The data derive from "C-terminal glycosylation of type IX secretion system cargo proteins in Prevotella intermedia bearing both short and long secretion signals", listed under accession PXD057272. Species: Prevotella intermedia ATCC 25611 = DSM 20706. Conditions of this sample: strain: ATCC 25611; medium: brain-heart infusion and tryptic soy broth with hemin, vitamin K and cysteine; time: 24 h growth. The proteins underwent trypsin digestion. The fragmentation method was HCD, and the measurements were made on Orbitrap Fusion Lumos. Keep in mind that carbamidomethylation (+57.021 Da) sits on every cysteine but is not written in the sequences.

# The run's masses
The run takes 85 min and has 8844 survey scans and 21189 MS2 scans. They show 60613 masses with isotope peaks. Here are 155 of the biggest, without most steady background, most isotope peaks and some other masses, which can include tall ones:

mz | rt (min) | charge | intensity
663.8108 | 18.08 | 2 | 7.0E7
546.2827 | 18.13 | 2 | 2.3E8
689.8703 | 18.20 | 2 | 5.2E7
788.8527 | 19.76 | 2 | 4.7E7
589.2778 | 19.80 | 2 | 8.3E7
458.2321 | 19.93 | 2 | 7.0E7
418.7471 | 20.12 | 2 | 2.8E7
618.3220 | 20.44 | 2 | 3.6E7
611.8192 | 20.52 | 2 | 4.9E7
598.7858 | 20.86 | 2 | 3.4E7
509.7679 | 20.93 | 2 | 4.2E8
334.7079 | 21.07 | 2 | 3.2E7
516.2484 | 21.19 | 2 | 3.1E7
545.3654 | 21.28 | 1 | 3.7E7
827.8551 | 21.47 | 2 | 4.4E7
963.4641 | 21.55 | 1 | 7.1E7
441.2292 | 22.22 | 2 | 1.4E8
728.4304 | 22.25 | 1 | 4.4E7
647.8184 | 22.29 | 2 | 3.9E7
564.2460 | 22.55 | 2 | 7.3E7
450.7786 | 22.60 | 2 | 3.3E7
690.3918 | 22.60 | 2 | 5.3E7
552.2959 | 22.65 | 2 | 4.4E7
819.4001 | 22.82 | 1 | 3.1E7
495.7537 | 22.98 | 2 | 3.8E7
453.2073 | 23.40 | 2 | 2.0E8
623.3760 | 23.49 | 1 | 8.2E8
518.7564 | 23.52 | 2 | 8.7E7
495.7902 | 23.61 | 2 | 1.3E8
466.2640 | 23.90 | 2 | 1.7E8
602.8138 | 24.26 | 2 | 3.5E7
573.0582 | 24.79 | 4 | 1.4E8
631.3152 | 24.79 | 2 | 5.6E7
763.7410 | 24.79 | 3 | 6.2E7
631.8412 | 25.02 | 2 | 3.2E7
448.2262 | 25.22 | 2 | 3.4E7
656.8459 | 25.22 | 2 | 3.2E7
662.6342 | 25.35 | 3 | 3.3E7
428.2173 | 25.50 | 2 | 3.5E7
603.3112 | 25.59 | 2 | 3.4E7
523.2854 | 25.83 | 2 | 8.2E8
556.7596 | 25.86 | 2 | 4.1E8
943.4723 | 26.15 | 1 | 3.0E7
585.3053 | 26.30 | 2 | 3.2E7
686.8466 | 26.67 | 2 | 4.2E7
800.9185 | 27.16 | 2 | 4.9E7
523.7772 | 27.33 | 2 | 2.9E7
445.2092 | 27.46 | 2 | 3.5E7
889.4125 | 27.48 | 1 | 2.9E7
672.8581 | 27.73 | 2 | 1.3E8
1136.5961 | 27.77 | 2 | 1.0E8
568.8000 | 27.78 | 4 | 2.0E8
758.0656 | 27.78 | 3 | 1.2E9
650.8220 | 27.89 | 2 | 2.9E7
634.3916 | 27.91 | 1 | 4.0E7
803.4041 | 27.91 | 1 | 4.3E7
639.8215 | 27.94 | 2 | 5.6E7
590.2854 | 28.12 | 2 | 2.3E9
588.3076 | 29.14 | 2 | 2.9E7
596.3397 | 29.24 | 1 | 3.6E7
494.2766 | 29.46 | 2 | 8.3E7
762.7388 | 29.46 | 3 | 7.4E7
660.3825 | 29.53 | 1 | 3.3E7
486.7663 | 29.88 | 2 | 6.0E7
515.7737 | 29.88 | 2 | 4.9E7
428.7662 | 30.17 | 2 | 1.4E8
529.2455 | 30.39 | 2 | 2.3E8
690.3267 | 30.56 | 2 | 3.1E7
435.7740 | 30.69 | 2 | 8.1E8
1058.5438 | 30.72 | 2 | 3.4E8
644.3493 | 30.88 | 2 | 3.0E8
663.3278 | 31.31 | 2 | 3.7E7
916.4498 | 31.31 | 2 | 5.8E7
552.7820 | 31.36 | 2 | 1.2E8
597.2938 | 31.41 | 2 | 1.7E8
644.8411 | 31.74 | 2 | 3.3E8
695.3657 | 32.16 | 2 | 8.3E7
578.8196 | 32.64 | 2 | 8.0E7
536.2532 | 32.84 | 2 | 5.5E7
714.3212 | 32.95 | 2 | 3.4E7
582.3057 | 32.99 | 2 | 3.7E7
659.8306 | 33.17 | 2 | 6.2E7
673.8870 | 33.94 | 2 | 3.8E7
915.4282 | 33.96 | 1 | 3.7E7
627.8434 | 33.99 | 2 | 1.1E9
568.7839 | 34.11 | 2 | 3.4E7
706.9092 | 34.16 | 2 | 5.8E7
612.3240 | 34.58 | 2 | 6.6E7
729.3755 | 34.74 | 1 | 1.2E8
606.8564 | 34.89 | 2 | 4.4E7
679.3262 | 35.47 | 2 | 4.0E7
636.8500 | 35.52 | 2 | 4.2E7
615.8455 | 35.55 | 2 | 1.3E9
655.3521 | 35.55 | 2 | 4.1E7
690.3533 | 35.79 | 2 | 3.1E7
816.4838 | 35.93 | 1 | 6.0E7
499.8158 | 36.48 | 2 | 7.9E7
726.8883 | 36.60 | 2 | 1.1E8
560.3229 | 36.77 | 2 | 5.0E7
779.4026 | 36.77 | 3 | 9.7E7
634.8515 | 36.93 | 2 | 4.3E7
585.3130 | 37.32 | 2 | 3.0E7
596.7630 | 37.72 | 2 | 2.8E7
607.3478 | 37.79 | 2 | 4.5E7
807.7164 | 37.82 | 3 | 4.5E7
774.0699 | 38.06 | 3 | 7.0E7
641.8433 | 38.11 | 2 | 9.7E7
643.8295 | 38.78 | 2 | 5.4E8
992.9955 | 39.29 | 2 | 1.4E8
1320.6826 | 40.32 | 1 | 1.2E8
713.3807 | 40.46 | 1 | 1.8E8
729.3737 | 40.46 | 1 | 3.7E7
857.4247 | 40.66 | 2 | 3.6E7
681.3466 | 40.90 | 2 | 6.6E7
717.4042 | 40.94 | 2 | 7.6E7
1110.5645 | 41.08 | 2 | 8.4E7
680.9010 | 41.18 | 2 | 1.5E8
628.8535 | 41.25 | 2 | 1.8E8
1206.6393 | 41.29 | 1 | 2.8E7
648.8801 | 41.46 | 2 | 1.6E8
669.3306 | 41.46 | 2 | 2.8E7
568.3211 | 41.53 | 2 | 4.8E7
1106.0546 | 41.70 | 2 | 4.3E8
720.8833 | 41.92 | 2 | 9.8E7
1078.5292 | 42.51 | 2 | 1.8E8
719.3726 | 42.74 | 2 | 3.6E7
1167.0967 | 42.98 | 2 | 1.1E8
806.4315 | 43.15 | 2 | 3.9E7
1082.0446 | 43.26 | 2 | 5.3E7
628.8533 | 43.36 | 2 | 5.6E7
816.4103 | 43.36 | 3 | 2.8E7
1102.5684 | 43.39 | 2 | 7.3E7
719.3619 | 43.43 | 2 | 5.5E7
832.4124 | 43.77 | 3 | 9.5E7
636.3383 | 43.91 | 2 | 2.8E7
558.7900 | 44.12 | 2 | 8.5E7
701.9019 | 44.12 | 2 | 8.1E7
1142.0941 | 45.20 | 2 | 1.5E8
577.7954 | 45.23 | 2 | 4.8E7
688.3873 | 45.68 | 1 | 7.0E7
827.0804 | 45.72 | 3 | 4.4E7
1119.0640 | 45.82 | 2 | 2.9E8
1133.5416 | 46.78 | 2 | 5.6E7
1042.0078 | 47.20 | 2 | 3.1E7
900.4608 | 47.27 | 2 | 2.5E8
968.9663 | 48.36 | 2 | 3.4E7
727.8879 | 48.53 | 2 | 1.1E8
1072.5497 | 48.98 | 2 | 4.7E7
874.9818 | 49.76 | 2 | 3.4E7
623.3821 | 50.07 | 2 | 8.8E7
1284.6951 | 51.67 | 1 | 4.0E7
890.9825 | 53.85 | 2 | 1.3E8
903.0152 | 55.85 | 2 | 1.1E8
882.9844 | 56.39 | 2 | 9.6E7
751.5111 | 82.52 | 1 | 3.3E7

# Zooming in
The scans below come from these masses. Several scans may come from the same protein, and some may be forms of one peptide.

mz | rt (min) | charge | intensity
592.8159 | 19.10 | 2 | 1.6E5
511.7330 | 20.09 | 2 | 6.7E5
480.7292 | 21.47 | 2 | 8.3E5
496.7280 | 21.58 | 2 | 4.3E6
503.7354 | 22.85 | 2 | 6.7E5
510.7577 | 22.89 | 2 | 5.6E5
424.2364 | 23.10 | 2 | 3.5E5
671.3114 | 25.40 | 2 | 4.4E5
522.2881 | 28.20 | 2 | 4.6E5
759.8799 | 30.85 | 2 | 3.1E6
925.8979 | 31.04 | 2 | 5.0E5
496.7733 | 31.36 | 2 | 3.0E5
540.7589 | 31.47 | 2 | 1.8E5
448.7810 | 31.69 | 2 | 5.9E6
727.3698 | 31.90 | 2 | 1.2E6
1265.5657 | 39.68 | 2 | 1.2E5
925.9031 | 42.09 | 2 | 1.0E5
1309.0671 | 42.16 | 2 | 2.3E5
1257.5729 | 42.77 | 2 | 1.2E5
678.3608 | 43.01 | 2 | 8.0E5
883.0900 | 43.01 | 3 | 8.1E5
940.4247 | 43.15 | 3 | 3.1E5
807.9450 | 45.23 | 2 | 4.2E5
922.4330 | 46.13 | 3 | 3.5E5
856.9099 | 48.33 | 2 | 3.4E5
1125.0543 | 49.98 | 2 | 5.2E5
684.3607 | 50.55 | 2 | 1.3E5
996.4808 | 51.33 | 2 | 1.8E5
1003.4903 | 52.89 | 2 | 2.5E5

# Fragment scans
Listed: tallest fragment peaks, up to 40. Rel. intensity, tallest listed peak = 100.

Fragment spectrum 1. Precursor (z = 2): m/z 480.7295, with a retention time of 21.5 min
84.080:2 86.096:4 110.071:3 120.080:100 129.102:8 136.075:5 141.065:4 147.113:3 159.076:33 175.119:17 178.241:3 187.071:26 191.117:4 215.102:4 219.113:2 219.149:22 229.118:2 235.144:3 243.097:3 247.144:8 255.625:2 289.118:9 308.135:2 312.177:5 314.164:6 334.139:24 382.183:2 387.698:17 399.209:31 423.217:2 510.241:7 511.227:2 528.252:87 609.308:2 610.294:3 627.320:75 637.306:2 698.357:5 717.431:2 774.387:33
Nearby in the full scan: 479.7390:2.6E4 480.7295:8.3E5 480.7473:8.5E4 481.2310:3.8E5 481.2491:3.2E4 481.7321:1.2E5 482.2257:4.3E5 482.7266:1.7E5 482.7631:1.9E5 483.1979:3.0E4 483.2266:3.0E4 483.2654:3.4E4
Peaks accounted for: 110.071 imm(H), 120.080 imm(F), 159.076 a2, 175.119 y1, 187.071 b2, 191.117 internal AF-CO, 219.113 internal AF, 219.149 internal FV-CO, 229.118 internal VE, 247.144 internal FV, 255.625 y4-H2O++, 312.177 y2, 314.164 y5++, 334.139 b3, 382.183 y3-NH3, 387.698 y6++, 399.209 y3, 423.217 y7++, 510.241 y4-H2O, 511.227 y4-NH3, 528.252 y4, 609.308 y5-H2O, 610.294 y5-NH3, 627.320 y5, 774.387 y6
Suggested sequence: DAFVESHR
Confidence in the match: 0.99
Source protein: MORN repeat protein (CUB97_01760, A0A2M8M7C4)

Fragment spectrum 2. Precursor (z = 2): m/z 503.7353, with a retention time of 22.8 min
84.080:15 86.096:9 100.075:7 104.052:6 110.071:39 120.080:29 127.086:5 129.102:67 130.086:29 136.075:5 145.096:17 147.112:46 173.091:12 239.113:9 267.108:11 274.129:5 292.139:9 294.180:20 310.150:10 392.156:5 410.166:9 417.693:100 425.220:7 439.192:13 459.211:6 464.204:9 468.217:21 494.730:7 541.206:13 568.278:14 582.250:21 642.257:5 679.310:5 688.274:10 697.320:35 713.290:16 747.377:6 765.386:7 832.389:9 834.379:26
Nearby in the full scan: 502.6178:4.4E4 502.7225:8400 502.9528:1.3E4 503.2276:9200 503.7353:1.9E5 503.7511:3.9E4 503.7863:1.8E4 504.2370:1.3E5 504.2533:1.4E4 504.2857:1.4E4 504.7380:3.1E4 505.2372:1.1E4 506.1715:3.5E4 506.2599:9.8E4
Peaks accounted for: 84.080 imm(K-NH3), 104.052 imm(M), 110.071 imm(H), 120.080 imm(F), 129.102 y1-H2O, 130.086 y1-NH3, 145.096 a2, 147.112 y1, 173.091 b2, 239.113 internal TH, 267.108 internal HE, 292.139 b3-H2O, 294.180 y2, 310.150 b3, 392.156 internal HEE[Methyl]-H2O, 410.166 internal HEE[Methyl], 417.693 y6++, 425.220 y3, 439.192 b4, 459.211 y7-H2O++, 468.217 y7++, 494.730 p-H2O++, 541.206 internal HEE[Methyl]M, 568.278 y4, 582.250 b5, 679.310 y5-H2O, 697.320 y5, 713.290 b6, 834.379 y6
Suggested sequence: ATHEE[Methyl]MFK
Confidence in the match: 0.90
Source protein: RagB/SusD family nutrient uptake outer membrane protein (CUB97_06185, A0A2M8M9H4)

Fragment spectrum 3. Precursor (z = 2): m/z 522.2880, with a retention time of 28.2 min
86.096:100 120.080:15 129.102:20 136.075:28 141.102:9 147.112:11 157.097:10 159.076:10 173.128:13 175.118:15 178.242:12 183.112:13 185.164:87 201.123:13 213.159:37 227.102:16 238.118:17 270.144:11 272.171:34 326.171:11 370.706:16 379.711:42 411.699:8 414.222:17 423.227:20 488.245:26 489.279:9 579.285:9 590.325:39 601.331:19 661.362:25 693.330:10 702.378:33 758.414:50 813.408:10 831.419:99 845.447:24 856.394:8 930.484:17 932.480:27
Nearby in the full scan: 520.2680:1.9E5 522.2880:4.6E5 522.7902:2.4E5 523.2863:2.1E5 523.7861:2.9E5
Peaks accounted for: 86.096 imm(L/I), 175.118 y1, 185.164 a2, 213.159 b2, 227.102 internal EP, 272.171 y2, 488.245 y4, 601.331 y5, 702.378 y6, 813.408 y7-H2O, 831.419 y7, 930.484 y8
Suggested sequence: IVETISEPR
Confidence in the match: 0.99
Source protein: Polyribonucleotide nucleotidyltransferase (pnp, A0A2M8M989)
Likely interfering peptide: LSSPATLNSR, 2+, precursor 523.28. Ions: 201.123 b2, 489.279 y4, 590.325 y5, 661.362 y6, 758.414 y7, 845.447 y8, 932.480 y9

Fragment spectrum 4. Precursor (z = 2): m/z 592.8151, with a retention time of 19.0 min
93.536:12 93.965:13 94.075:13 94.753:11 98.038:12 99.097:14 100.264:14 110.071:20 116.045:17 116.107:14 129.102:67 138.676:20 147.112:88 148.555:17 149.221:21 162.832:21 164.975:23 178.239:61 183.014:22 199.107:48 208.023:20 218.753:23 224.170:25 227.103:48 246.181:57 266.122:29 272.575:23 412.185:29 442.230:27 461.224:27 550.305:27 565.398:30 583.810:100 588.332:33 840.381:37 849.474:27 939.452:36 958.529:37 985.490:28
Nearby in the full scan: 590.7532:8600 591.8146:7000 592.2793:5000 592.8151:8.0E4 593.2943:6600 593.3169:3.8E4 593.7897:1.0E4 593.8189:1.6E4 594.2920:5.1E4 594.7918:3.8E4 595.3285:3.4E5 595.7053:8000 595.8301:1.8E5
Peaks accounted for: 129.102 y1-H2O, 147.112 y1, 199.107 a2, 227.103 b2, 246.181 y2, 412.185 b7-NH3++, 442.230 internal NEVV, 461.224 b8-H2O++, 583.810 p-H2O++, 588.332 y5, 840.381 b7, 939.452 b8, 958.529 y8
Suggested sequence: [Delta:H(2)C(2)]-EANKQNEVVK
Confidence in the match: 0.85
Source protein: Triosephosphate isomerase (tpiA, A0A2M8TS90)

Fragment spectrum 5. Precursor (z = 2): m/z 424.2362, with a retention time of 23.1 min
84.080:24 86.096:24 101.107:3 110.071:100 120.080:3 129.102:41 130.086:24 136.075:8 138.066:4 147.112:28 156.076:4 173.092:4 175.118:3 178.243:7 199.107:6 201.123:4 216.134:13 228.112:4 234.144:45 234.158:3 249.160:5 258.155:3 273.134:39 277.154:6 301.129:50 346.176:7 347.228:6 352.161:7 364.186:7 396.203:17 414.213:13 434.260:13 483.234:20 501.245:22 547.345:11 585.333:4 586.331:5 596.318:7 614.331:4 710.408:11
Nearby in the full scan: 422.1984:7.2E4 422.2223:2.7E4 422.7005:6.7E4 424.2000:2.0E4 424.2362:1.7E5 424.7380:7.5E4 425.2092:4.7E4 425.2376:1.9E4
Peaks accounted for: 84.080 imm(K-NH3), 86.096 imm(L/I), 101.107 imm(K), 110.071 imm(H), 129.102 y1-H2O, 130.086 y1-NH3, 136.075 imm(Y), 147.112 y1, 201.123 internal IS, 216.134 y2-H2O, 234.144 y2, 249.160 internal YI-CO, 273.134 a2, 277.154 internal YI, 301.129 b2, 346.176 internal YIS-H2O, 347.228 y3, 364.186 internal YIS, 396.203 b3-H2O, 414.213 b3, 434.260 y4, 483.234 b4-H2O, 501.245 b4, 547.345 y5, 586.331 a5, 596.318 b5-H2O, 614.331 b5, 710.408 y6
Suggested sequence: HYISISK
Confidence in the match: 0.99
Source protein: MORN repeat protein (CUB97_01760, A0A2M8M7C4)

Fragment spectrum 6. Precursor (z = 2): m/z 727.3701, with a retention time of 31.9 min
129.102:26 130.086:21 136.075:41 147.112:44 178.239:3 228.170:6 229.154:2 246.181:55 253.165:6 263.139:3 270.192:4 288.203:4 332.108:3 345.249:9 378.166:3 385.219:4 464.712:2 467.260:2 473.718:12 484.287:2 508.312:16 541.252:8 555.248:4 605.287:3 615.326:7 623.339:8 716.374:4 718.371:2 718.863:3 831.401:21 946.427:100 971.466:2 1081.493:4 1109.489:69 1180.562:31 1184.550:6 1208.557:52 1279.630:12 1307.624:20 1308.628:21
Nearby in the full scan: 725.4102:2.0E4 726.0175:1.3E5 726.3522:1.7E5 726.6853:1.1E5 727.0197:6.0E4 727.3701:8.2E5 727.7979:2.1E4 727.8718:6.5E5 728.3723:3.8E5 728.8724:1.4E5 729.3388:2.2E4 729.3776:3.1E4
Peaks accounted for: 129.102 y1-H2O, 130.086 y1-NH3, 136.075 imm(Y), 147.112 y1, 228.170 y2-H2O, 229.154 y2-NH3, 246.181 y2, 253.165 b2-NH3, 263.139 internal YV, 270.192 b2, 332.108 internal TDD, 345.249 y3, 378.166 internal DYV, 385.219 b3, 464.712 b8-H2O++, 467.260 b4-NH3, 473.718 b8++, 484.287 b4, 508.312 y4, 555.248 b9++, 615.326 b5, 623.339 y5, 716.374 b6, 718.371 p-H2O++, 718.863 p-NH3++, 831.401 b7, 946.427 b8, 1081.493 a9, 1109.489 b9, 1180.562 a10, 1184.550 y10, 1208.557 b10, 1279.630 a11, 1307.624 b11, 1308.628 b11 isotope
Suggested sequence: IRDVMTDDYVVK
Confidence in the match: 0.99
Source protein: RagB/SusD family nutrient uptake outer membrane protein (CUB97_06185, A0A2M8M9H4)

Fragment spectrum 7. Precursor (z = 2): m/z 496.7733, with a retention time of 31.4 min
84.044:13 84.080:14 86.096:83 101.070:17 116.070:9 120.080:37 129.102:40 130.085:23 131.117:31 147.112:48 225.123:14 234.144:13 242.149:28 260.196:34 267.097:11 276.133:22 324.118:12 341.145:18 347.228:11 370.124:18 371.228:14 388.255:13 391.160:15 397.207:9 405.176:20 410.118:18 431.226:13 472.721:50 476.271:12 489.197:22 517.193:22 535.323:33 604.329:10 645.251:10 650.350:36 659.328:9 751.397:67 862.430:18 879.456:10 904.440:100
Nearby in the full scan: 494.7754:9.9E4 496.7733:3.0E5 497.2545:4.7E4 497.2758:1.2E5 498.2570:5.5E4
Peaks accounted for: 84.044 imm(E-H2O), 84.080 imm(K-NH3), 86.096 imm(L/I), 101.070 imm(Q), 120.080 imm(F), 129.102 y1-H2O, 130.085 y1-NH3, 147.112 y1, 225.123 b2-NH3, 234.144 y2, 242.149 b2, 347.228 y3, 405.176 internal FQE, 431.226 y7-H2O++, 476.271 y4, 604.329 y5, 751.397 y6, 862.430 y7-NH3, 879.456 y7
Suggested sequence: LQFQEISK
Confidence in the match: 0.99
Source protein: Phenylalanine--tRNA ligase beta subunit (pheT, A0A2A6EHW7)

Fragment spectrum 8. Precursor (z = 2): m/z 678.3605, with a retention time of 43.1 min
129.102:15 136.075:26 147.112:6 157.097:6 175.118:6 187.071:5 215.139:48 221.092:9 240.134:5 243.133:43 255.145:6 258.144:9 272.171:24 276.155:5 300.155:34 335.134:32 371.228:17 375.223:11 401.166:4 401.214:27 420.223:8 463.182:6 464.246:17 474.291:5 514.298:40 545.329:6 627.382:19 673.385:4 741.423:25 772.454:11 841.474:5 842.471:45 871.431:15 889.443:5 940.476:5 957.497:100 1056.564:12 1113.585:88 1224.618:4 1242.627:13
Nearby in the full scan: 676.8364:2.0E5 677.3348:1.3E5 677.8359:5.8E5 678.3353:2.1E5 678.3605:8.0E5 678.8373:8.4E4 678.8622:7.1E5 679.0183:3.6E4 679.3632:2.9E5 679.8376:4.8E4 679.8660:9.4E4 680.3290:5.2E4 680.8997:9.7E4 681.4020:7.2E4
Peaks accounted for: no assignments
Suggested sequence: not identified

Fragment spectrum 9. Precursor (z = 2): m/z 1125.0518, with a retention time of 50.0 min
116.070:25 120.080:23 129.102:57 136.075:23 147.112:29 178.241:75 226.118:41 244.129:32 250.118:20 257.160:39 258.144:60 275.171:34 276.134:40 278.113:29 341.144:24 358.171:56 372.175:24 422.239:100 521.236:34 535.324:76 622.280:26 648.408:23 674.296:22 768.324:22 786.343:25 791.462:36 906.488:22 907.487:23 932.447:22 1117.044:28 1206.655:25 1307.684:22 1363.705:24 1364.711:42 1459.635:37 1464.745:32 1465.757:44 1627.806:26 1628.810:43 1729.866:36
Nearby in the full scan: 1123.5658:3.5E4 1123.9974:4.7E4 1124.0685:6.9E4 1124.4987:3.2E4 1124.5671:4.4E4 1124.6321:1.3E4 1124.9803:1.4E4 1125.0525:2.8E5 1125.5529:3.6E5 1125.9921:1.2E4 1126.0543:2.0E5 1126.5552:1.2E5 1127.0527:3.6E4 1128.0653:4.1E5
Peaks accounted for: 120.080 imm(F), 129.102 y1-H2O, 136.075 imm(Y), 147.112 y1, 226.118 b2-H2O, 244.129 b2, 250.118 internal NY-CO, 257.160 y2-H2O, 258.144 y2-NH3, 275.171 y2, 276.134 internal FQ, 278.113 internal NY, 341.144 b3-NH3, 358.171 b3, 372.175 internal IDE[Methyl], 422.239 y3, 521.236 b4, 535.324 y4, 622.280 b5, 648.408 y5, 768.324 b6-NH3, 791.462 y6, 906.488 y7, 907.487 y7 isotope, 1363.705 y12, 1464.745 y13, 1465.757 y13 isotope, 1627.806 y14, 1628.810 y14 isotope
Suggested sequence: DKNYTYTGTDAIDE[Methyl]IIFQK
Confidence in the match: 0.90
Source protein: RagB/SusD family nutrient uptake outer membrane protein (CUB97_06185, A0A2M8M9H4)

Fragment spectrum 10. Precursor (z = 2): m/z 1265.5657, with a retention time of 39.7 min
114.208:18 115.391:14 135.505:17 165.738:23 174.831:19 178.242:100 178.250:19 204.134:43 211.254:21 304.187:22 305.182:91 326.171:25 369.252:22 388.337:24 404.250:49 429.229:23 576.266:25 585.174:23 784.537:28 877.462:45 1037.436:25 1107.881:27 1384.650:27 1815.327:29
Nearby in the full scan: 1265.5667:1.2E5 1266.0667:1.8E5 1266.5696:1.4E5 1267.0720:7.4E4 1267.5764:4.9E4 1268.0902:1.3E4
Peaks accounted for: 204.134 y2, 305.182 y3, 326.171 b3-H2O, 404.250 y4, 576.266 b5-H2O, 877.462 y9, 1384.650 y13
Suggested sequence: ELTYSYNM[Oxidation]QYNETTGSDIVTGK
Confidence in the match: 0.60
Source protein: MORN repeat protein (CUB97_01760, A0A2M8M7C4), if the peptide is right

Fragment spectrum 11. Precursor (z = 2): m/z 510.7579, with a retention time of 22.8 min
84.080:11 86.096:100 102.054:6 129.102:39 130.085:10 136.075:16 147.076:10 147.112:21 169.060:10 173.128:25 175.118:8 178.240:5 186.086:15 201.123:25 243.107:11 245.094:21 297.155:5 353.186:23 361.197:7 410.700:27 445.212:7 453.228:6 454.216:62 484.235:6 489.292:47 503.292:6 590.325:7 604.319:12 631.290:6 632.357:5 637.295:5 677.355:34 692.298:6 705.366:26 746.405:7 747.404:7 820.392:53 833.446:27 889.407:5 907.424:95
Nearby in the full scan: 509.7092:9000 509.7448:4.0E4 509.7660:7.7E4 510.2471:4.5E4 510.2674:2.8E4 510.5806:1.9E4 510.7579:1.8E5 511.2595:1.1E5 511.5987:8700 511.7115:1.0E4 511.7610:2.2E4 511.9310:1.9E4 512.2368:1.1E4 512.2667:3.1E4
Peaks accounted for: 84.080 imm(K-NH3), 86.096 imm(L/I), 129.102 y1-H2O, 130.085 y1-NH3, 147.112 y1, 173.128 a2, 201.123 b2, 353.186 y5++, 410.700 y6++, 445.212 y7-H2O++, 454.216 y7++, 489.292 y3, 604.319 y4, 705.366 y5, 820.392 y6, 889.407 y7-H2O, 907.424 y7
Suggested sequence: ISDTDWRK
Confidence in the match: 0.99
Source protein: RagB/SusD family nutrient uptake outer membrane protein (CUB97_06185, A0A2M8M9H4)

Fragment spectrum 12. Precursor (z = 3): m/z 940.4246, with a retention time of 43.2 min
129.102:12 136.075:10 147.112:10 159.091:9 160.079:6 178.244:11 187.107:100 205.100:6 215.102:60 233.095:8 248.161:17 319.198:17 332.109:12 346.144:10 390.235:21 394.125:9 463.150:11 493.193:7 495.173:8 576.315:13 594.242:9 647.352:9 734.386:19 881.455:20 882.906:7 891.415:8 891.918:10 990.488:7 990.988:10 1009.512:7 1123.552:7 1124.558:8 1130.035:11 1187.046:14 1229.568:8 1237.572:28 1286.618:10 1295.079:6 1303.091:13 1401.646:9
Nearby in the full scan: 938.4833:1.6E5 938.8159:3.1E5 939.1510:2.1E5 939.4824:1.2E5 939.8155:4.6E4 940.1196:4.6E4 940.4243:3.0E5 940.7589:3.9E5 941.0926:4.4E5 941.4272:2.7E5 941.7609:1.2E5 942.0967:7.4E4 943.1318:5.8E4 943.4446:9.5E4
Peaks accounted for: 129.102 y1-H2O, 136.075 imm(Y), 147.112 y1, 159.091 imm(W), 187.107 a2, 205.100 internal MT-CO, 215.102 b2, 233.095 internal MT, 248.161 y2, 319.198 y3, 332.109 internal TDD, 346.144 b3, 390.235 y4, 394.125 internal DDY, 463.150 internal MTDD, 493.193 internal DDYV, 495.173 internal TDDY, 576.315 y5, 647.352 y6, 734.386 y7, 881.455 y8, 882.906 y15-NH3++, 891.415 y15++, 891.918 y15++ isotope, 990.488 y17++, 990.988 y17++ isotope, 1009.512 y9, 1123.552 y10, 1124.558 y10 isotope, 1187.046 y20++, 1237.572 y21++, 1286.618 y11, 1303.091 y22++, 1401.646 y12
Suggested sequence: DVMTDDYVVKDHDYNQFSAWAATK
Confidence in the match: 0.99
Source protein: RagB/SusD family nutrient uptake outer membrane protein (CUB97_06185, A0A2M8M9H4)

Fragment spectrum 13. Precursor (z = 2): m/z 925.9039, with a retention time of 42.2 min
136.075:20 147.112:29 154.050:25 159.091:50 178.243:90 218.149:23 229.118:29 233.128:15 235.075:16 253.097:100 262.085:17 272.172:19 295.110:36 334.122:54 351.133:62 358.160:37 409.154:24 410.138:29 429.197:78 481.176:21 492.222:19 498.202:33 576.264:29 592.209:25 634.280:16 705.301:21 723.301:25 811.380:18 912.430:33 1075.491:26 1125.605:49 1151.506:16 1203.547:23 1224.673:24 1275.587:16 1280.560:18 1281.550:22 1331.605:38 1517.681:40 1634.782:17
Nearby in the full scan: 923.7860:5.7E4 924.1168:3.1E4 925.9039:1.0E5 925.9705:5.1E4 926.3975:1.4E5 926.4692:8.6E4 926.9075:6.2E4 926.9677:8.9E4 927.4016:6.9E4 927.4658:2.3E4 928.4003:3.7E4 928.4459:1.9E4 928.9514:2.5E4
Peaks accounted for: 136.075 imm(Y), 147.112 y1, 159.091 imm(W), 334.122 b2, 811.380 y7, 912.430 y8, 1075.491 y9, 1203.547 y10, 1331.605 y12, 1517.681 y13
Suggested sequence: WM[Oxidation]WGAQYTSEDYAVK
Confidence in the match: 0.98
Source protein: RagB/SusD family nutrient uptake outer membrane protein (CUB97_06185, A0A2M8M9H4)

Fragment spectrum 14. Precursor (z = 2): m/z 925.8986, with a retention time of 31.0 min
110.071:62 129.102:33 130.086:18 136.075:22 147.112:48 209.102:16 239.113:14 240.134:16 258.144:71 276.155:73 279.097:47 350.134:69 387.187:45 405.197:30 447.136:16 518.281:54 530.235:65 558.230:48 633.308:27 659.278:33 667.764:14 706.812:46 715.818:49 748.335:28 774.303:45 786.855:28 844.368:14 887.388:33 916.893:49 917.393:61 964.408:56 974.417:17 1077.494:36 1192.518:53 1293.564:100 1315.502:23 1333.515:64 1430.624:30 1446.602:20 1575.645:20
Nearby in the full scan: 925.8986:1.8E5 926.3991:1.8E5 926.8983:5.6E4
Peaks accounted for: 110.071 imm(H), 129.102 y1-H2O, 130.086 y1-NH3, 136.075 imm(Y), 147.112 y1, 209.102 internal AH, 239.113 internal HT, 258.144 y2-H2O, 276.155 y2, 279.097 b2, 350.134 b3, 387.187 y3-H2O, 405.197 y3, 447.136 internal SEDD, 518.281 y4, 530.235 a5, 558.230 b5, 633.308 y5, 659.278 b6, 706.812 y12-H2O++, 715.818 y12++, 748.335 y6, 774.303 b7, 786.855 y14++, 844.368 y15++, 887.388 b8, 916.893 p-H2O++, 917.393 p-NH3++, 964.408 y8, 974.417 b9, 1077.494 y9, 1192.518 y10, 1293.564 y11, 1315.502 b12-H2O, 1333.515 b12, 1430.624 y12, 1446.602 b13, 1575.645 b14
Suggested sequence: YDAAHTDLSEDDLEEK
Confidence in the match: 0.99
Source protein: Polyribonucleotide nucleotidyltransferase (pnp, A0A2M8M989)

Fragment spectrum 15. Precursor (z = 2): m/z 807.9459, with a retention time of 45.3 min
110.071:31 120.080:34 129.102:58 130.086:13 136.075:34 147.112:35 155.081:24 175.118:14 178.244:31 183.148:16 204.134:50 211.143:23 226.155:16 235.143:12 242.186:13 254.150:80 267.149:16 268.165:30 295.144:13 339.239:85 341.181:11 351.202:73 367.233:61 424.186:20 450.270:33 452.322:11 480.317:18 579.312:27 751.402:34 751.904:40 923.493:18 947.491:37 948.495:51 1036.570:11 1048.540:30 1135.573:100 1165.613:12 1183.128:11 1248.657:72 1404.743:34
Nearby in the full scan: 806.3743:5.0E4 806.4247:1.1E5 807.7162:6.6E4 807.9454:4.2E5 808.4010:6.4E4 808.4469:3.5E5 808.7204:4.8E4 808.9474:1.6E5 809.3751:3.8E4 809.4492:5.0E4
Peaks accounted for: 120.080 imm(F), 129.102 y1-H2O, 130.086 y1-NH3, 147.112 y1, 155.081 internal PG, 183.148 a2, 204.134 y2, 211.143 b2, 254.150 internal PGV, 268.165 b3, 339.239 a4, 351.202 y3, 367.233 b4, 450.270 y4, 452.322 a5, 480.317 b5, 579.312 y5, 751.402 y15++, 751.904 y15++ isotope, 923.493 b10, 1036.570 b11, 1048.540 y10, 1135.573 y11, 1165.613 b12, 1248.657 y12, 1404.743 y14
Suggested sequence: LPGVISNQGGIEVFGK
Confidence in the match: 0.99
Source protein: TonB-dependent receptor (CTI18_02525, A0A2G8IDH4)

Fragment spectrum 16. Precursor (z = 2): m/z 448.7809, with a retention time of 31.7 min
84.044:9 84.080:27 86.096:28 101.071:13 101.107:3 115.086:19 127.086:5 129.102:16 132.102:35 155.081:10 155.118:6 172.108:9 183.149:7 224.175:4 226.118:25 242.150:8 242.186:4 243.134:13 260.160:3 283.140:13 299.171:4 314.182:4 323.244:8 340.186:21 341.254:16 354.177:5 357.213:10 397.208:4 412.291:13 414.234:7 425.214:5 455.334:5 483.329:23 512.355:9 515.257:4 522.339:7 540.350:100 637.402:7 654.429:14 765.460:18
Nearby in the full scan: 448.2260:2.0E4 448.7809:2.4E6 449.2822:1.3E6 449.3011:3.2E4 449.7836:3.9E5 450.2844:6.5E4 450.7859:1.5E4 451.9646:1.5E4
Peaks accounted for: 84.044 imm(Q-NH3), 84.080 imm(K-NH3), 86.096 imm(L/I), 101.071 imm(Q), 101.107 a1, 127.086 internal GP-CO, 132.102 y1, 155.081 internal GP, 224.175 b2-H2O, 226.118 internal PQ, 242.150 y2-H2O, 242.186 b2, 243.134 y2-NH3, 260.160 y2, 283.140 internal GPQ, 299.171 internal VAAG, 323.244 b3-H2O, 340.186 y3-NH3, 341.254 b3, 354.177 internal AGPQ, 357.213 y3, 397.208 y4-NH3, 412.291 b4, 414.234 y4, 455.334 a5, 483.329 b5, 512.355 a6, 522.339 b6-H2O, 540.350 b6, 637.402 b7, 765.460 b8
Suggested sequence: KLVAAGPQL
Confidence in the match: 0.99
Source protein: Phosphoenolpyruvate carboxykinase (ATP) (pckA, A0A2G8I2L7)

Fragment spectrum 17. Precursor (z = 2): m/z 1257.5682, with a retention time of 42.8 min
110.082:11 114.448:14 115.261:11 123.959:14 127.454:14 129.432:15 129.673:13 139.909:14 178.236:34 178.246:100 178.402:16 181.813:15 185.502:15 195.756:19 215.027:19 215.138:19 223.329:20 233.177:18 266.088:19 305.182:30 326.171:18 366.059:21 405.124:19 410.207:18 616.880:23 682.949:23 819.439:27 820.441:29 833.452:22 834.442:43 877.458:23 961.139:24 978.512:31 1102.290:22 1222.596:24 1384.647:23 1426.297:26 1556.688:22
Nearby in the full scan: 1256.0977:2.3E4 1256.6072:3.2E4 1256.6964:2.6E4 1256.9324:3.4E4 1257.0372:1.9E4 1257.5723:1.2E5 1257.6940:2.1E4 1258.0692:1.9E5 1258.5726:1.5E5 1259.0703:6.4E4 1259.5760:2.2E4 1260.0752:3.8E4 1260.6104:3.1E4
Peaks accounted for: 215.138 a2, 305.182 y3, 326.171 b3-H2O, 877.458 y9, 978.512 y10, 1384.647 y13
Suggested sequence: ELTYSYNMQYNETTGSDIVTGK
Confidence in the match: 0.60
Source protein: MORN repeat protein (CUB97_01760, A0A2M8M7C4), if the peptide is right

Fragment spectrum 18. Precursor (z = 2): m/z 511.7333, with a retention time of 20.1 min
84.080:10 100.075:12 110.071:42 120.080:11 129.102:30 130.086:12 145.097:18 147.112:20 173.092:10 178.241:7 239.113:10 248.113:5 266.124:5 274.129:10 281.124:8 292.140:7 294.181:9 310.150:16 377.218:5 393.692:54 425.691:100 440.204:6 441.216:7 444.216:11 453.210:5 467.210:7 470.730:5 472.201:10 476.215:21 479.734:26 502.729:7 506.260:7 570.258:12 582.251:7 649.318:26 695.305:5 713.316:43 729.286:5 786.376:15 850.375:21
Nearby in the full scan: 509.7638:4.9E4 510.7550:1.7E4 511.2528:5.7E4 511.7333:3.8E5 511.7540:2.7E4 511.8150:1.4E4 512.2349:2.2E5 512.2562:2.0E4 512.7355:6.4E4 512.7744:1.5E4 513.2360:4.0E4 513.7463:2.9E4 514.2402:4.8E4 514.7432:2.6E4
Against scan 2, this peptide measures about 16.00 Da heavier. Recurring here: scan 2's b2, b3, b5, y1 and y2. Moved by the same mass, divided by the ion's charge: scan 2's b6 to 729.286, y3 to 441.216, y5 to 713.316, y6 to 850.375, y6++ to 425.691.
Peaks accounted for: 84.080 imm(K-NH3), 110.071 imm(H), 120.080 imm(F), 129.102 y1-H2O, 130.086 y1-NH3, 145.097 a2, 147.112 y1, 173.092 b2, 239.113 internal TH, 281.124 internal HE[Methyl], 292.140 b3-H2O, 294.181 y2, 310.150 b3, 377.218 y3-CH4SO, 393.692 y6-CH4SO++, 425.691 y6++, 441.216 y3, 444.216 y7-CH4SO++, 453.210 b4, 467.210 y7-H2O++, 476.215 y7++, 479.734 p-CH4SO++, 502.729 p-H2O++, 506.260 y4-CH4SO, 570.258 y4, 582.251 b5, 649.318 y5-CH4SO, 695.305 y5-H2O, 713.316 y5, 729.286 b6, 786.376 y6-CH4SO, 850.375 y6
Suggested sequence: ATHE[Methyl]EM[Oxidation]FK
Confidence in the match: 0.90
Source protein: RagB/SusD family nutrient uptake outer membrane protein (CUB97_06185, A0A2M8M9H4)

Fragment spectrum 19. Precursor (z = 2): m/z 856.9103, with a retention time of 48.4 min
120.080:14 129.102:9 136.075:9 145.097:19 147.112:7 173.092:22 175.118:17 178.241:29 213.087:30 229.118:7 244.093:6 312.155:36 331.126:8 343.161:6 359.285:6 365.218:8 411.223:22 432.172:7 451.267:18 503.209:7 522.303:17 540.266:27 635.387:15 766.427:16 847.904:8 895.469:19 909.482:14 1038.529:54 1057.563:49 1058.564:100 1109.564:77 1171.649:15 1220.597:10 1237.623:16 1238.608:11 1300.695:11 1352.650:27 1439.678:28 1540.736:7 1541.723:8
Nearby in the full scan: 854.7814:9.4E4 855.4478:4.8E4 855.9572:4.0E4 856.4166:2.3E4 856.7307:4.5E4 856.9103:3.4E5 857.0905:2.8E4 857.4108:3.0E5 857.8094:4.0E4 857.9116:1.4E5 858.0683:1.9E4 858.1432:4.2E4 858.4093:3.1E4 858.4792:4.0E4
Peaks accounted for: 136.075 imm(Y), 145.097 a2, 173.092 b2, 175.118 y1, 244.093 internal DQ, 331.126 internal SDQ, 343.161 b4-H2O, 432.172 internal TSDQ, 451.267 y3, 522.303 y4, 635.387 y5, 766.427 y6, 847.904 p-H2O++, 895.469 y7, 1038.529 y8, 1109.564 y9, 1220.597 y10-NH3, 1237.623 y10, 1352.650 y11, 1439.678 y12, 1540.736 y13
Suggested sequence: TATSDQAE[Methyl]EMLAYIR
Confidence in the match: 0.55
Alternatives: TATSDQAEE[Methyl]MLAYIR (0.35)
The peaks do not settle the modification site.
Source protein: Triosephosphate isomerase (tpiA, A0A2M8TS90)

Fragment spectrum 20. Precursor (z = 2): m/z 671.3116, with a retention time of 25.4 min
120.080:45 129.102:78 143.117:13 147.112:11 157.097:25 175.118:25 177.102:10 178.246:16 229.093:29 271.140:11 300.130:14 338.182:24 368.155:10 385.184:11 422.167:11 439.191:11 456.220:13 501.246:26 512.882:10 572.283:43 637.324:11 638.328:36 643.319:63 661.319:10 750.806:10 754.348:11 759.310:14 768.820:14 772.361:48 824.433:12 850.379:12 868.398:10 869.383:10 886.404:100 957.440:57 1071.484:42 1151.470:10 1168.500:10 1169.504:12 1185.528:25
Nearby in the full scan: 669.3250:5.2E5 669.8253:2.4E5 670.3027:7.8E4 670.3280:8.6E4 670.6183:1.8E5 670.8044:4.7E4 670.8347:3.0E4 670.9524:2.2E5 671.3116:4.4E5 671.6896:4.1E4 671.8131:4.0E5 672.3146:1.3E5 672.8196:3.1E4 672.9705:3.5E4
Peaks accounted for: 129.102 a2, 157.097 b2, 175.118 y1, 229.093 internal NN, 271.140 b3, 300.130 internal NNA, 338.182 y2, 368.155 b4-NH3, 385.184 b4, 439.191 b5-NH3, 456.220 b5, 501.246 y3, 572.283 y4, 643.319 y5, 754.348 y6-H2O, 772.361 y6, 868.398 y7-H2O, 869.383 y7-NH3, 886.404 y7, 957.440 y8, 1071.484 y9, 1168.500 y10-NH3, 1169.504 y10-NH3 isotope, 1185.528 y10
Suggested sequence: GVNNANEAAYYR
Confidence in the match: 0.99
Source protein: MORN repeat protein (CUB97_01760, A0A2M8M7C4)

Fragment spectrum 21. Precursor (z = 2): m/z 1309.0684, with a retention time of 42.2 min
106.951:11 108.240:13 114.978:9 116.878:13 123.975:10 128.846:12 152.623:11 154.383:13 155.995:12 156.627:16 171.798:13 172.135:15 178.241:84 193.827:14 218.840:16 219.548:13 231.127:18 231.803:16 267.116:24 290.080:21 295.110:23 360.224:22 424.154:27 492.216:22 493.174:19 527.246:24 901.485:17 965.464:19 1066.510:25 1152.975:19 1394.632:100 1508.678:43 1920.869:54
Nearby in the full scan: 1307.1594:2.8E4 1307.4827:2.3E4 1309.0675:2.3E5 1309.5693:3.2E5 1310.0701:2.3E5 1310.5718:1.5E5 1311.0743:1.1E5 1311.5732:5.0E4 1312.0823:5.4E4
Peaks accounted for: 267.116 a2, 290.080 internal EC, 295.110 b2, 360.224 y3, 424.154 b3, 527.246 internal PTDVN, 965.464 y8, 1066.510 y9, 1394.632 y12, 1508.678 y13, 1920.869 y17
Suggested sequence: MYECLPTDVNPACTNE[Methyl]QGYNVK
Confidence in the match: 0.35
Source protein: RagB/SusD family nutrient uptake outer membrane protein (CUB97_06185, A0A2M8M9H4), if the peptide is right

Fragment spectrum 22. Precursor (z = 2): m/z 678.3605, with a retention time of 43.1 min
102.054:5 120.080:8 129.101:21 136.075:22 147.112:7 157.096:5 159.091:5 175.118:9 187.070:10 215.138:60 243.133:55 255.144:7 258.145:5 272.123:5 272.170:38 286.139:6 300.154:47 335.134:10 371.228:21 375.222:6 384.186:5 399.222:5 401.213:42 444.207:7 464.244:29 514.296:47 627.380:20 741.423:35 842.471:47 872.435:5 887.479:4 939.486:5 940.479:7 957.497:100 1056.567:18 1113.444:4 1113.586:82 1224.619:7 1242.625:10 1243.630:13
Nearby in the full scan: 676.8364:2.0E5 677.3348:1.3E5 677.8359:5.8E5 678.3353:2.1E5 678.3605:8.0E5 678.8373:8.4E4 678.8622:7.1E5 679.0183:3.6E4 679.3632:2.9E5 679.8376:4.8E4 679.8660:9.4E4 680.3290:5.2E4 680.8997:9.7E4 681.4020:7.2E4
Peaks accounted for: no assignments
Suggested sequence: no confident match

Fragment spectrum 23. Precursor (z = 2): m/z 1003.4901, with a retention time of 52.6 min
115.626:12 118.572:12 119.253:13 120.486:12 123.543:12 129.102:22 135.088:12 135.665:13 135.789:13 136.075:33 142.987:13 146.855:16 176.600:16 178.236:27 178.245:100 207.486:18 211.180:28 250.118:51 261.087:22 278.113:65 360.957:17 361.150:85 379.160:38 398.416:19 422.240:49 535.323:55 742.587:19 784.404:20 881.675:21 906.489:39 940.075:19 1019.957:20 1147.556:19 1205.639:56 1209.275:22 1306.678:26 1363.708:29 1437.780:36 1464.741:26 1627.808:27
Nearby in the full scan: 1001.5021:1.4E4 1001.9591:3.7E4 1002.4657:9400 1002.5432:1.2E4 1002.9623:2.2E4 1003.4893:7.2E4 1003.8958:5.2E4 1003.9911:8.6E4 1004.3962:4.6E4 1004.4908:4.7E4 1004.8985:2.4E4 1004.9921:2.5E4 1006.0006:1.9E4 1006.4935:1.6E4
Peaks accounted for: no assignments
Suggested sequence: unassigned

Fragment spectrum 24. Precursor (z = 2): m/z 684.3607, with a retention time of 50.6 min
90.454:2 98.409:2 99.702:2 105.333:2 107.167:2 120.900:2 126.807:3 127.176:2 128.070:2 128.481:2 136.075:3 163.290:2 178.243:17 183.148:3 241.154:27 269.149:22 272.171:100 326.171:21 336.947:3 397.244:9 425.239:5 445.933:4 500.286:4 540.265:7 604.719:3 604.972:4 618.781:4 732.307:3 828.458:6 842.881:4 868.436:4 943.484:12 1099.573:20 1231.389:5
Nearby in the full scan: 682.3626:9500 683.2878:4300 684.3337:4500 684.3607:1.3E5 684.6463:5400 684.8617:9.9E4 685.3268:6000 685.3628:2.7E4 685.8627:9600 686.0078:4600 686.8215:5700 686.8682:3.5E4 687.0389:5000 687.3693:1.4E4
Peaks accounted for: 241.154 a2, 269.149 b2, 272.171 y2, 326.171 b3, 397.244 a4, 425.239 b4, 500.286 y4, 540.265 b5, 828.458 y7, 868.436 b8, 943.484 y8, 1099.573 y10
Suggested sequence: [Delta:H(2)C(2)]-LEGVDTNILDPR
Confidence in the match: 0.85
Source protein: Phosphoenolpyruvate carboxykinase (ATP) (pckA, A0A2G8I2L7)

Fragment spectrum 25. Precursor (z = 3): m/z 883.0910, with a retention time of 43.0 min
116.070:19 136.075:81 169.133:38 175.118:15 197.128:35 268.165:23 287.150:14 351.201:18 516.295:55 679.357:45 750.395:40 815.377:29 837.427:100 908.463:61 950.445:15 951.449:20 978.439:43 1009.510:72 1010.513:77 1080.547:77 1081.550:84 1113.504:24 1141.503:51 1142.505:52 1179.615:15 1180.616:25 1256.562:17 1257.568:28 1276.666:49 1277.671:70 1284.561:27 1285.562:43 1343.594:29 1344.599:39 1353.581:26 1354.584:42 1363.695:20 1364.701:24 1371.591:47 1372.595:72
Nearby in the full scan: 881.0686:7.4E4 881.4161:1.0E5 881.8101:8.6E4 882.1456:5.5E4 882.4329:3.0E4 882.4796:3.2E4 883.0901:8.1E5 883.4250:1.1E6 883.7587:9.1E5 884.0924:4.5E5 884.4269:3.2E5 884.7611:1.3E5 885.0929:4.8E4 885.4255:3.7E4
Peaks accounted for: 136.075 imm(Y), 175.118 y1, 287.150 b2-NH3, 516.295 y4, 679.357 y5, 750.395 y6, 815.377 b7, 837.427 y7, 908.463 y8, 950.445 a8, 978.439 b8, 1009.510 y9, 1010.513 y9 isotope, 1080.547 y10, 1081.550 y10 isotope, 1113.504 a9, 1141.503 b9, 1142.505 b9 isotope
Suggested sequence: FRPNEGNYYESPIATASAYPLMR
Confidence in the match: 0.99
Source protein: a variant or close relative of RagB/SusD family nutrient uptake outer membrane protein (CUB97_06185, A0A2M8M9H4)

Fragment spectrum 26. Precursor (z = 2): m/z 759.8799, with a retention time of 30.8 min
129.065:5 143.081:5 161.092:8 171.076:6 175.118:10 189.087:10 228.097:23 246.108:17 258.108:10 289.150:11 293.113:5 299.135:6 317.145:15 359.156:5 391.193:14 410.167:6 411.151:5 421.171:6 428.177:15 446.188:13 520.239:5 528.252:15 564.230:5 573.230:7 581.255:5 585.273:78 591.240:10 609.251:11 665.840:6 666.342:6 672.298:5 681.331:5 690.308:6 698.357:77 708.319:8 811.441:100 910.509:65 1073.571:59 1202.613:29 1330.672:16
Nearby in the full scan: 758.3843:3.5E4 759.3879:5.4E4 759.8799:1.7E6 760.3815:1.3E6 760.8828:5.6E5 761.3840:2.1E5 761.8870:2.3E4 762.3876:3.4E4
Peaks accounted for: 129.065 internal GA, 161.092 a2, 171.076 b2-H2O, 175.118 y1, 189.087 b2, 228.097 b3-H2O, 246.108 b3, 258.108 internal GAE, 289.150 a4, 293.113 internal EY, 299.135 b4-H2O, 317.145 b4, 359.156 internal TGAE, 391.193 y3, 421.171 internal GAEY, 428.177 b5-H2O, 446.188 b5, 528.252 y4, 581.255 a6, 585.273 y5, 591.240 b6-H2O, 609.251 b6, 665.840 y12++, 666.342 y12++ isotope, 681.331 y6-NH3, 690.308 b7-H2O, 698.357 y6, 708.319 b7, 811.441 y7, 910.509 y8, 1073.571 y9, 1202.613 y10, 1330.672 y12
Suggested sequence: STGAEYVILGHSER
Confidence in the match: 0.99
Source protein: Triosephosphate isomerase (tpiA, A0A2M8TS90)

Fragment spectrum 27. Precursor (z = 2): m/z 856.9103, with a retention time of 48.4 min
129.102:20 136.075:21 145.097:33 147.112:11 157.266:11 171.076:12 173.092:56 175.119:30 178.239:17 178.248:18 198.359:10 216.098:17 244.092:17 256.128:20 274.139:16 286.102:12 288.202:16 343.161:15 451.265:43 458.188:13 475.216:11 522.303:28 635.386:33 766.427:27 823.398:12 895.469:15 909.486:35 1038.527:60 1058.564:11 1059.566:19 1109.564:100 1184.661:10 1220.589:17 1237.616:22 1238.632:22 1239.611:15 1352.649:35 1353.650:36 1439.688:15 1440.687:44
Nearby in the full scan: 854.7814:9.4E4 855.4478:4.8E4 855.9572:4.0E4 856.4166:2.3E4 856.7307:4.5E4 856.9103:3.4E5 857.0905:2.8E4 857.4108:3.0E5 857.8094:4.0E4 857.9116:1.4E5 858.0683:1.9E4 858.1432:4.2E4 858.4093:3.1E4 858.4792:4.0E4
Peaks accounted for: 136.075 imm(Y), 145.097 a2, 173.092 b2, 175.119 y1, 216.098 internal DQ-CO, 244.092 internal DQ, 256.128 b3-H2O, 274.139 b3, 288.202 y2, 343.161 b4-H2O, 451.265 y3, 458.188 b5-H2O, 522.303 y4, 635.386 y5, 766.427 y6, 909.486 y7, 1038.527 y8, 1109.564 y9, 1220.589 y10-NH3, 1237.616 y10, 1352.649 y11, 1353.650 y11 isotope, 1439.688 y12
Suggested sequence: TATSDQAEE[Methyl]MLAYIR
Confidence in the match: 0.55
Alternatives: TATSDQAE[Methyl]EMLAYIR (0.35)
The peaks do not settle the modification site.
Source protein: Triosephosphate isomerase (tpiA, A0A2M8TS90)

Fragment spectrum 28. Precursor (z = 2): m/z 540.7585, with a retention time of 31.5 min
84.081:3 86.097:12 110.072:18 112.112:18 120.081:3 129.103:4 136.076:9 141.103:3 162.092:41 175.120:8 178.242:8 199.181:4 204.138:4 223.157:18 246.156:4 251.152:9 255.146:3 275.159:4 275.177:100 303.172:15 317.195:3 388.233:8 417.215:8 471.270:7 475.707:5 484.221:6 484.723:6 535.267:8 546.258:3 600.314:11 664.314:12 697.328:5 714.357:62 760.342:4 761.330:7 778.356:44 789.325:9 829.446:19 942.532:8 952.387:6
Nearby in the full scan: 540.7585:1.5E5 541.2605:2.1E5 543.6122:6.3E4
Peaks accounted for: no assignments
Suggested sequence: unassigned

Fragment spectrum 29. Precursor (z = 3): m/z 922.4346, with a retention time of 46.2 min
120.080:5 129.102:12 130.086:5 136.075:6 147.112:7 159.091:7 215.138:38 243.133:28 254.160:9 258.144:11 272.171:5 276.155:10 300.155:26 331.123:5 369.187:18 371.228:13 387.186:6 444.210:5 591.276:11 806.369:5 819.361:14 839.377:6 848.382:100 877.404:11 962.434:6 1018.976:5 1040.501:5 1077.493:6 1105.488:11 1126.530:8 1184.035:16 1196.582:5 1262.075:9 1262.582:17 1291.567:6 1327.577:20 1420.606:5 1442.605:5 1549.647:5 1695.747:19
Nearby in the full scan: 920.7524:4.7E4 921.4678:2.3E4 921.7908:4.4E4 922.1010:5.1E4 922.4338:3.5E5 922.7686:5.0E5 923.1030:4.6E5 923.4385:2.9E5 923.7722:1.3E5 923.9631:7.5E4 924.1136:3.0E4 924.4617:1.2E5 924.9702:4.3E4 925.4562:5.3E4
Peaks accounted for: 129.102 y1-H2O, 130.086 y1-NH3, 136.075 imm(Y), 147.112 y1, 159.091 imm(W), 215.138 a2, 243.133 b2, 254.160 internal PR, 258.144 y2-H2O, 276.155 y2, 300.155 b3, 331.123 internal DTN, 369.187 internal DPR, 387.186 y3-H2O, 444.210 internal DTNI, 591.276 y4, 806.369 y6, 839.377 y14-H2O++, 848.382 y14++, 877.404 y7, 962.434 y16++, 1018.976 y17++, 1126.530 y19++, 1184.035 y20++, 1262.075 y22++, 1262.582 y22++ isotope, 1327.577 y11, 1442.605 y12, 1695.747 y14
Suggested sequence: LEGVDTNILDPRDTYADASQWEEK
Confidence in the match: 0.99
Source protein: Phosphoenolpyruvate carboxykinase (ATP) (pckA, A0A2G8I2L7)

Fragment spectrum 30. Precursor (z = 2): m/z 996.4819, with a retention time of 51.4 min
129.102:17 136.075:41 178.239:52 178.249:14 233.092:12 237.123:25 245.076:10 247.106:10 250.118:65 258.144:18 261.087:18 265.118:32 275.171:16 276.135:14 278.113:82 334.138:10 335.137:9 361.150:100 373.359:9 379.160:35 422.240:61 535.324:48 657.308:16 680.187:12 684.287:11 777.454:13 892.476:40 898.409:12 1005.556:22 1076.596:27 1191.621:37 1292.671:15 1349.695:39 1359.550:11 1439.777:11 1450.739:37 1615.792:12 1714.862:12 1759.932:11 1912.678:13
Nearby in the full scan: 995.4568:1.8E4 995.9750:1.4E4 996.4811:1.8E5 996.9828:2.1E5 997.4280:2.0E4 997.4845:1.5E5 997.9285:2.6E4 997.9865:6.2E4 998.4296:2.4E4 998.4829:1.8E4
Peaks accounted for: 129.102 y1-H2O, 136.075 imm(Y), 237.123 internal YT-CO, 245.076 internal DE, 247.106 internal YT-H2O, 250.118 a2, 258.144 y2-NH3, 261.087 b2-NH3, 265.118 internal YT, 275.171 y2, 276.135 internal FQ, 278.113 b2, 361.150 b3-H2O, 379.160 b3, 422.240 y3, 535.324 y4, 777.454 y6, 892.476 y7, 1005.556 y8, 1076.596 y9, 1191.621 y10, 1292.671 y11, 1349.695 y12, 1450.739 y13, 1714.862 y15
Suggested sequence: NYTYTGTDAIDEIIFQK
Confidence in the match: 0.50
Alternatives: NYTYTGTDAIDEILFQK (0.50)
Leucine and isoleucine cannot be told apart here.
Source protein: RagB/SusD family nutrient uptake outer membrane protein (CUB97_06185, A0A2M8M9H4)

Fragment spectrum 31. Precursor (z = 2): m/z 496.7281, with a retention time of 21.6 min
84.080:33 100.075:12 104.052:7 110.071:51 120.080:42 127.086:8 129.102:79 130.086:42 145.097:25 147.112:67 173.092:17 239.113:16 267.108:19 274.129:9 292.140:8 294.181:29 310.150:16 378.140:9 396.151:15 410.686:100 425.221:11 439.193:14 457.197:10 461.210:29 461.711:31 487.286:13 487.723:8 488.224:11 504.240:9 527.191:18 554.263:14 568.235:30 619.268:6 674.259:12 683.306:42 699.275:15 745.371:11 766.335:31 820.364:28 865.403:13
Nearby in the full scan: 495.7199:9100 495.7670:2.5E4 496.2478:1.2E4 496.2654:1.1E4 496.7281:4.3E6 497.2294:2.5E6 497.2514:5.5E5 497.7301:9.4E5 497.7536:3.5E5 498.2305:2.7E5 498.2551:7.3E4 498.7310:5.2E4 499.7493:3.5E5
Compared with scan 2, the neutral mass is about 14.01 Da lighter. The peaks in common include scan 2's b2, b3, b4, y1, y2 and y3. Shifted by that mass: that scan's b5 to 568.235, b6 to 699.275, y4 to 554.263, y5 to 683.306, y6 to 820.364.
Peaks accounted for: 84.080 imm(K-NH3), 104.052 imm(M), 110.071 imm(H), 120.080 imm(F), 129.102 y1-H2O, 130.086 y1-NH3, 145.097 a2, 147.112 y1, 173.092 b2, 239.113 internal TH, 267.108 internal HE, 292.140 b3-H2O, 294.181 y2, 310.150 b3, 378.140 internal HEE-H2O, 396.151 internal HEE, 410.686 y6++, 425.221 y3, 439.193 b4, 461.210 y7++, 461.711 y7++ isotope, 487.723 p-H2O++, 527.191 internal HEEM, 554.263 y4, 568.235 b5, 683.306 y5, 699.275 b6, 820.364 y6
Suggested sequence: ATHEEMFK
Confidence in the match: 0.99
Source protein: RagB/SusD family nutrient uptake outer membrane protein (CUB97_06185, A0A2M8M9H4)
Likely interfering peptide: KVFDAEER, 2+, precursor 497.25. Ions: 504.240 y4, 619.268 y5, 766.335 y6, 865.403 y7

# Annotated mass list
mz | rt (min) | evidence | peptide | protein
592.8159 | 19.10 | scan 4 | [Delta:H(2)C(2)]-EANKQNEVVK | tpiA
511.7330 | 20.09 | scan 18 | ATHE[Methyl]EM[Oxidation]FK | RagB/SusD family nutrient uptake outer membrane protein (A0A2M8M9H4)
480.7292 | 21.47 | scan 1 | DAFVESHR | MORN repeat protein (A0A2M8M7C4)
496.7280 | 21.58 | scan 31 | ATHEEMFK | RagB/SusD family nutrient uptake outer membrane protein (A0A2M8M9H4)
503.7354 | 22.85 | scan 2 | ATHEE[Methyl]MFK | RagB/SusD family nutrient uptake outer membrane protein (A0A2M8M9H4)
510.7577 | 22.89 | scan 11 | ISDTDWRK | RagB/SusD family nutrient uptake outer membrane protein (A0A2M8M9H4)
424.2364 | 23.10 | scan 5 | HYISISK | MORN repeat protein (A0A2M8M7C4)
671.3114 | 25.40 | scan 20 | GVNNANEAAYYR | MORN repeat protein (A0A2M8M7C4)
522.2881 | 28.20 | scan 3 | IVETISEPR | pnp
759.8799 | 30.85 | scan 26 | STGAEYVILGHSER | tpiA
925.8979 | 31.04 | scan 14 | YDAAHTDLSEDDLEEK | pnp
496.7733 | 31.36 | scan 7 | LQFQEISK | pheT
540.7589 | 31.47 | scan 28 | unassigned | -
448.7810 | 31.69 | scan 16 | KLVAAGPQL | pckA
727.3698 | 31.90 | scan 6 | IRDVMTDDYVVK | RagB/SusD family nutrient uptake outer membrane protein (A0A2M8M9H4)
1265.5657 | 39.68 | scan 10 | ELTYSYNM[Oxidation]QYNETTGSDIVTGK (uncertain) | MORN repeat protein (A0A2M8M7C4), if the peptide is right
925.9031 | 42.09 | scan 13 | WM[Oxidation]WGAQYTSEDYAVK | RagB/SusD family nutrient uptake outer membrane protein (A0A2M8M9H4)
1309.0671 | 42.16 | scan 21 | MYECLPTDVNPACTNE[Methyl]QGYNVK (only a guess) | RagB/SusD family nutrient uptake outer membrane protein (A0A2M8M9H4), if the peptide is right
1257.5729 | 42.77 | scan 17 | ELTYSYNMQYNETTGSDIVTGK (uncertain) | MORN repeat protein (A0A2M8M7C4), if the peptide is right
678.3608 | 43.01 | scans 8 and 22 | unassigned | -
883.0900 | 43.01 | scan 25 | FRPNEGNYYESPIATASAYPLMR | a variant or close relative of RagB/SusD family nutrient uptake outer membrane protein (A0A2M8M9H4)
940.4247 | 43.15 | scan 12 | DVMTDDYVVKDHDYNQFSAWAATK | RagB/SusD family nutrient uptake outer membrane protein (A0A2M8M9H4)
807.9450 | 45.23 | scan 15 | LPGVISNQGGIEVFGK | TonB-dependent receptor (A0A2G8IDH4)
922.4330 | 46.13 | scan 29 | LEGVDTNILDPRDTYADASQWEEK | pckA
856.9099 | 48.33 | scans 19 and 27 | TATSDQAEE[Methyl]MLAYIR (site uncertain) | tpiA
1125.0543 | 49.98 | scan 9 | DKNYTYTGTDAIDE[Methyl]IIFQK | RagB/SusD family nutrient uptake outer membrane protein (A0A2M8M9H4)
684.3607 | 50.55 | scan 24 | [Delta:H(2)C(2)]-LEGVDTNILDPR | pckA
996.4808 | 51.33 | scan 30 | NYTYTGTDAIDEIIFQK (I or L uncertain) | RagB/SusD family nutrient uptake outer membrane protein (A0A2M8M9H4)
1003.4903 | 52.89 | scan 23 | unassigned | -

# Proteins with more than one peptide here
- Scans 1, 5 and 20: 3 peptides of MORN repeat protein (CUB97_01760, A0A2M8M7C4). These scans cover residues 40-51, 77-83 and 182-189 of its 408 residues. Scans 10 and 17 may belong here too.
- Scans 2, 6, 9, 11, 12, 13, 18, 25, 30 and 31: 8 peptides of RagB/SusD family nutrient uptake outer membrane protein (CUB97_06185, A0A2M8M9H4) or of its close relatives. Scan 21 may belong here too.
- Scans 3 and 14: 2 peptides of Polyribonucleotide nucleotidyltransferase (pnp, A0A2M8M989). These scans cover residues 284-299 and 547-555 of its 738 residues.
- Scans 4, 19, 26 and 27: 3 peptides of Triosephosphate isomerase (tpiA, A0A2M8TS90). These scans cover residues 539-552, 589-598 and 631-645 of its 706 residues.
- Scans 16, 24 and 29: 3 peptides of Phosphoenolpyruvate carboxykinase (ATP) (pckA, A0A2G8I2L7). These scans cover residues 483-506 and 529-537 of its 537 residues.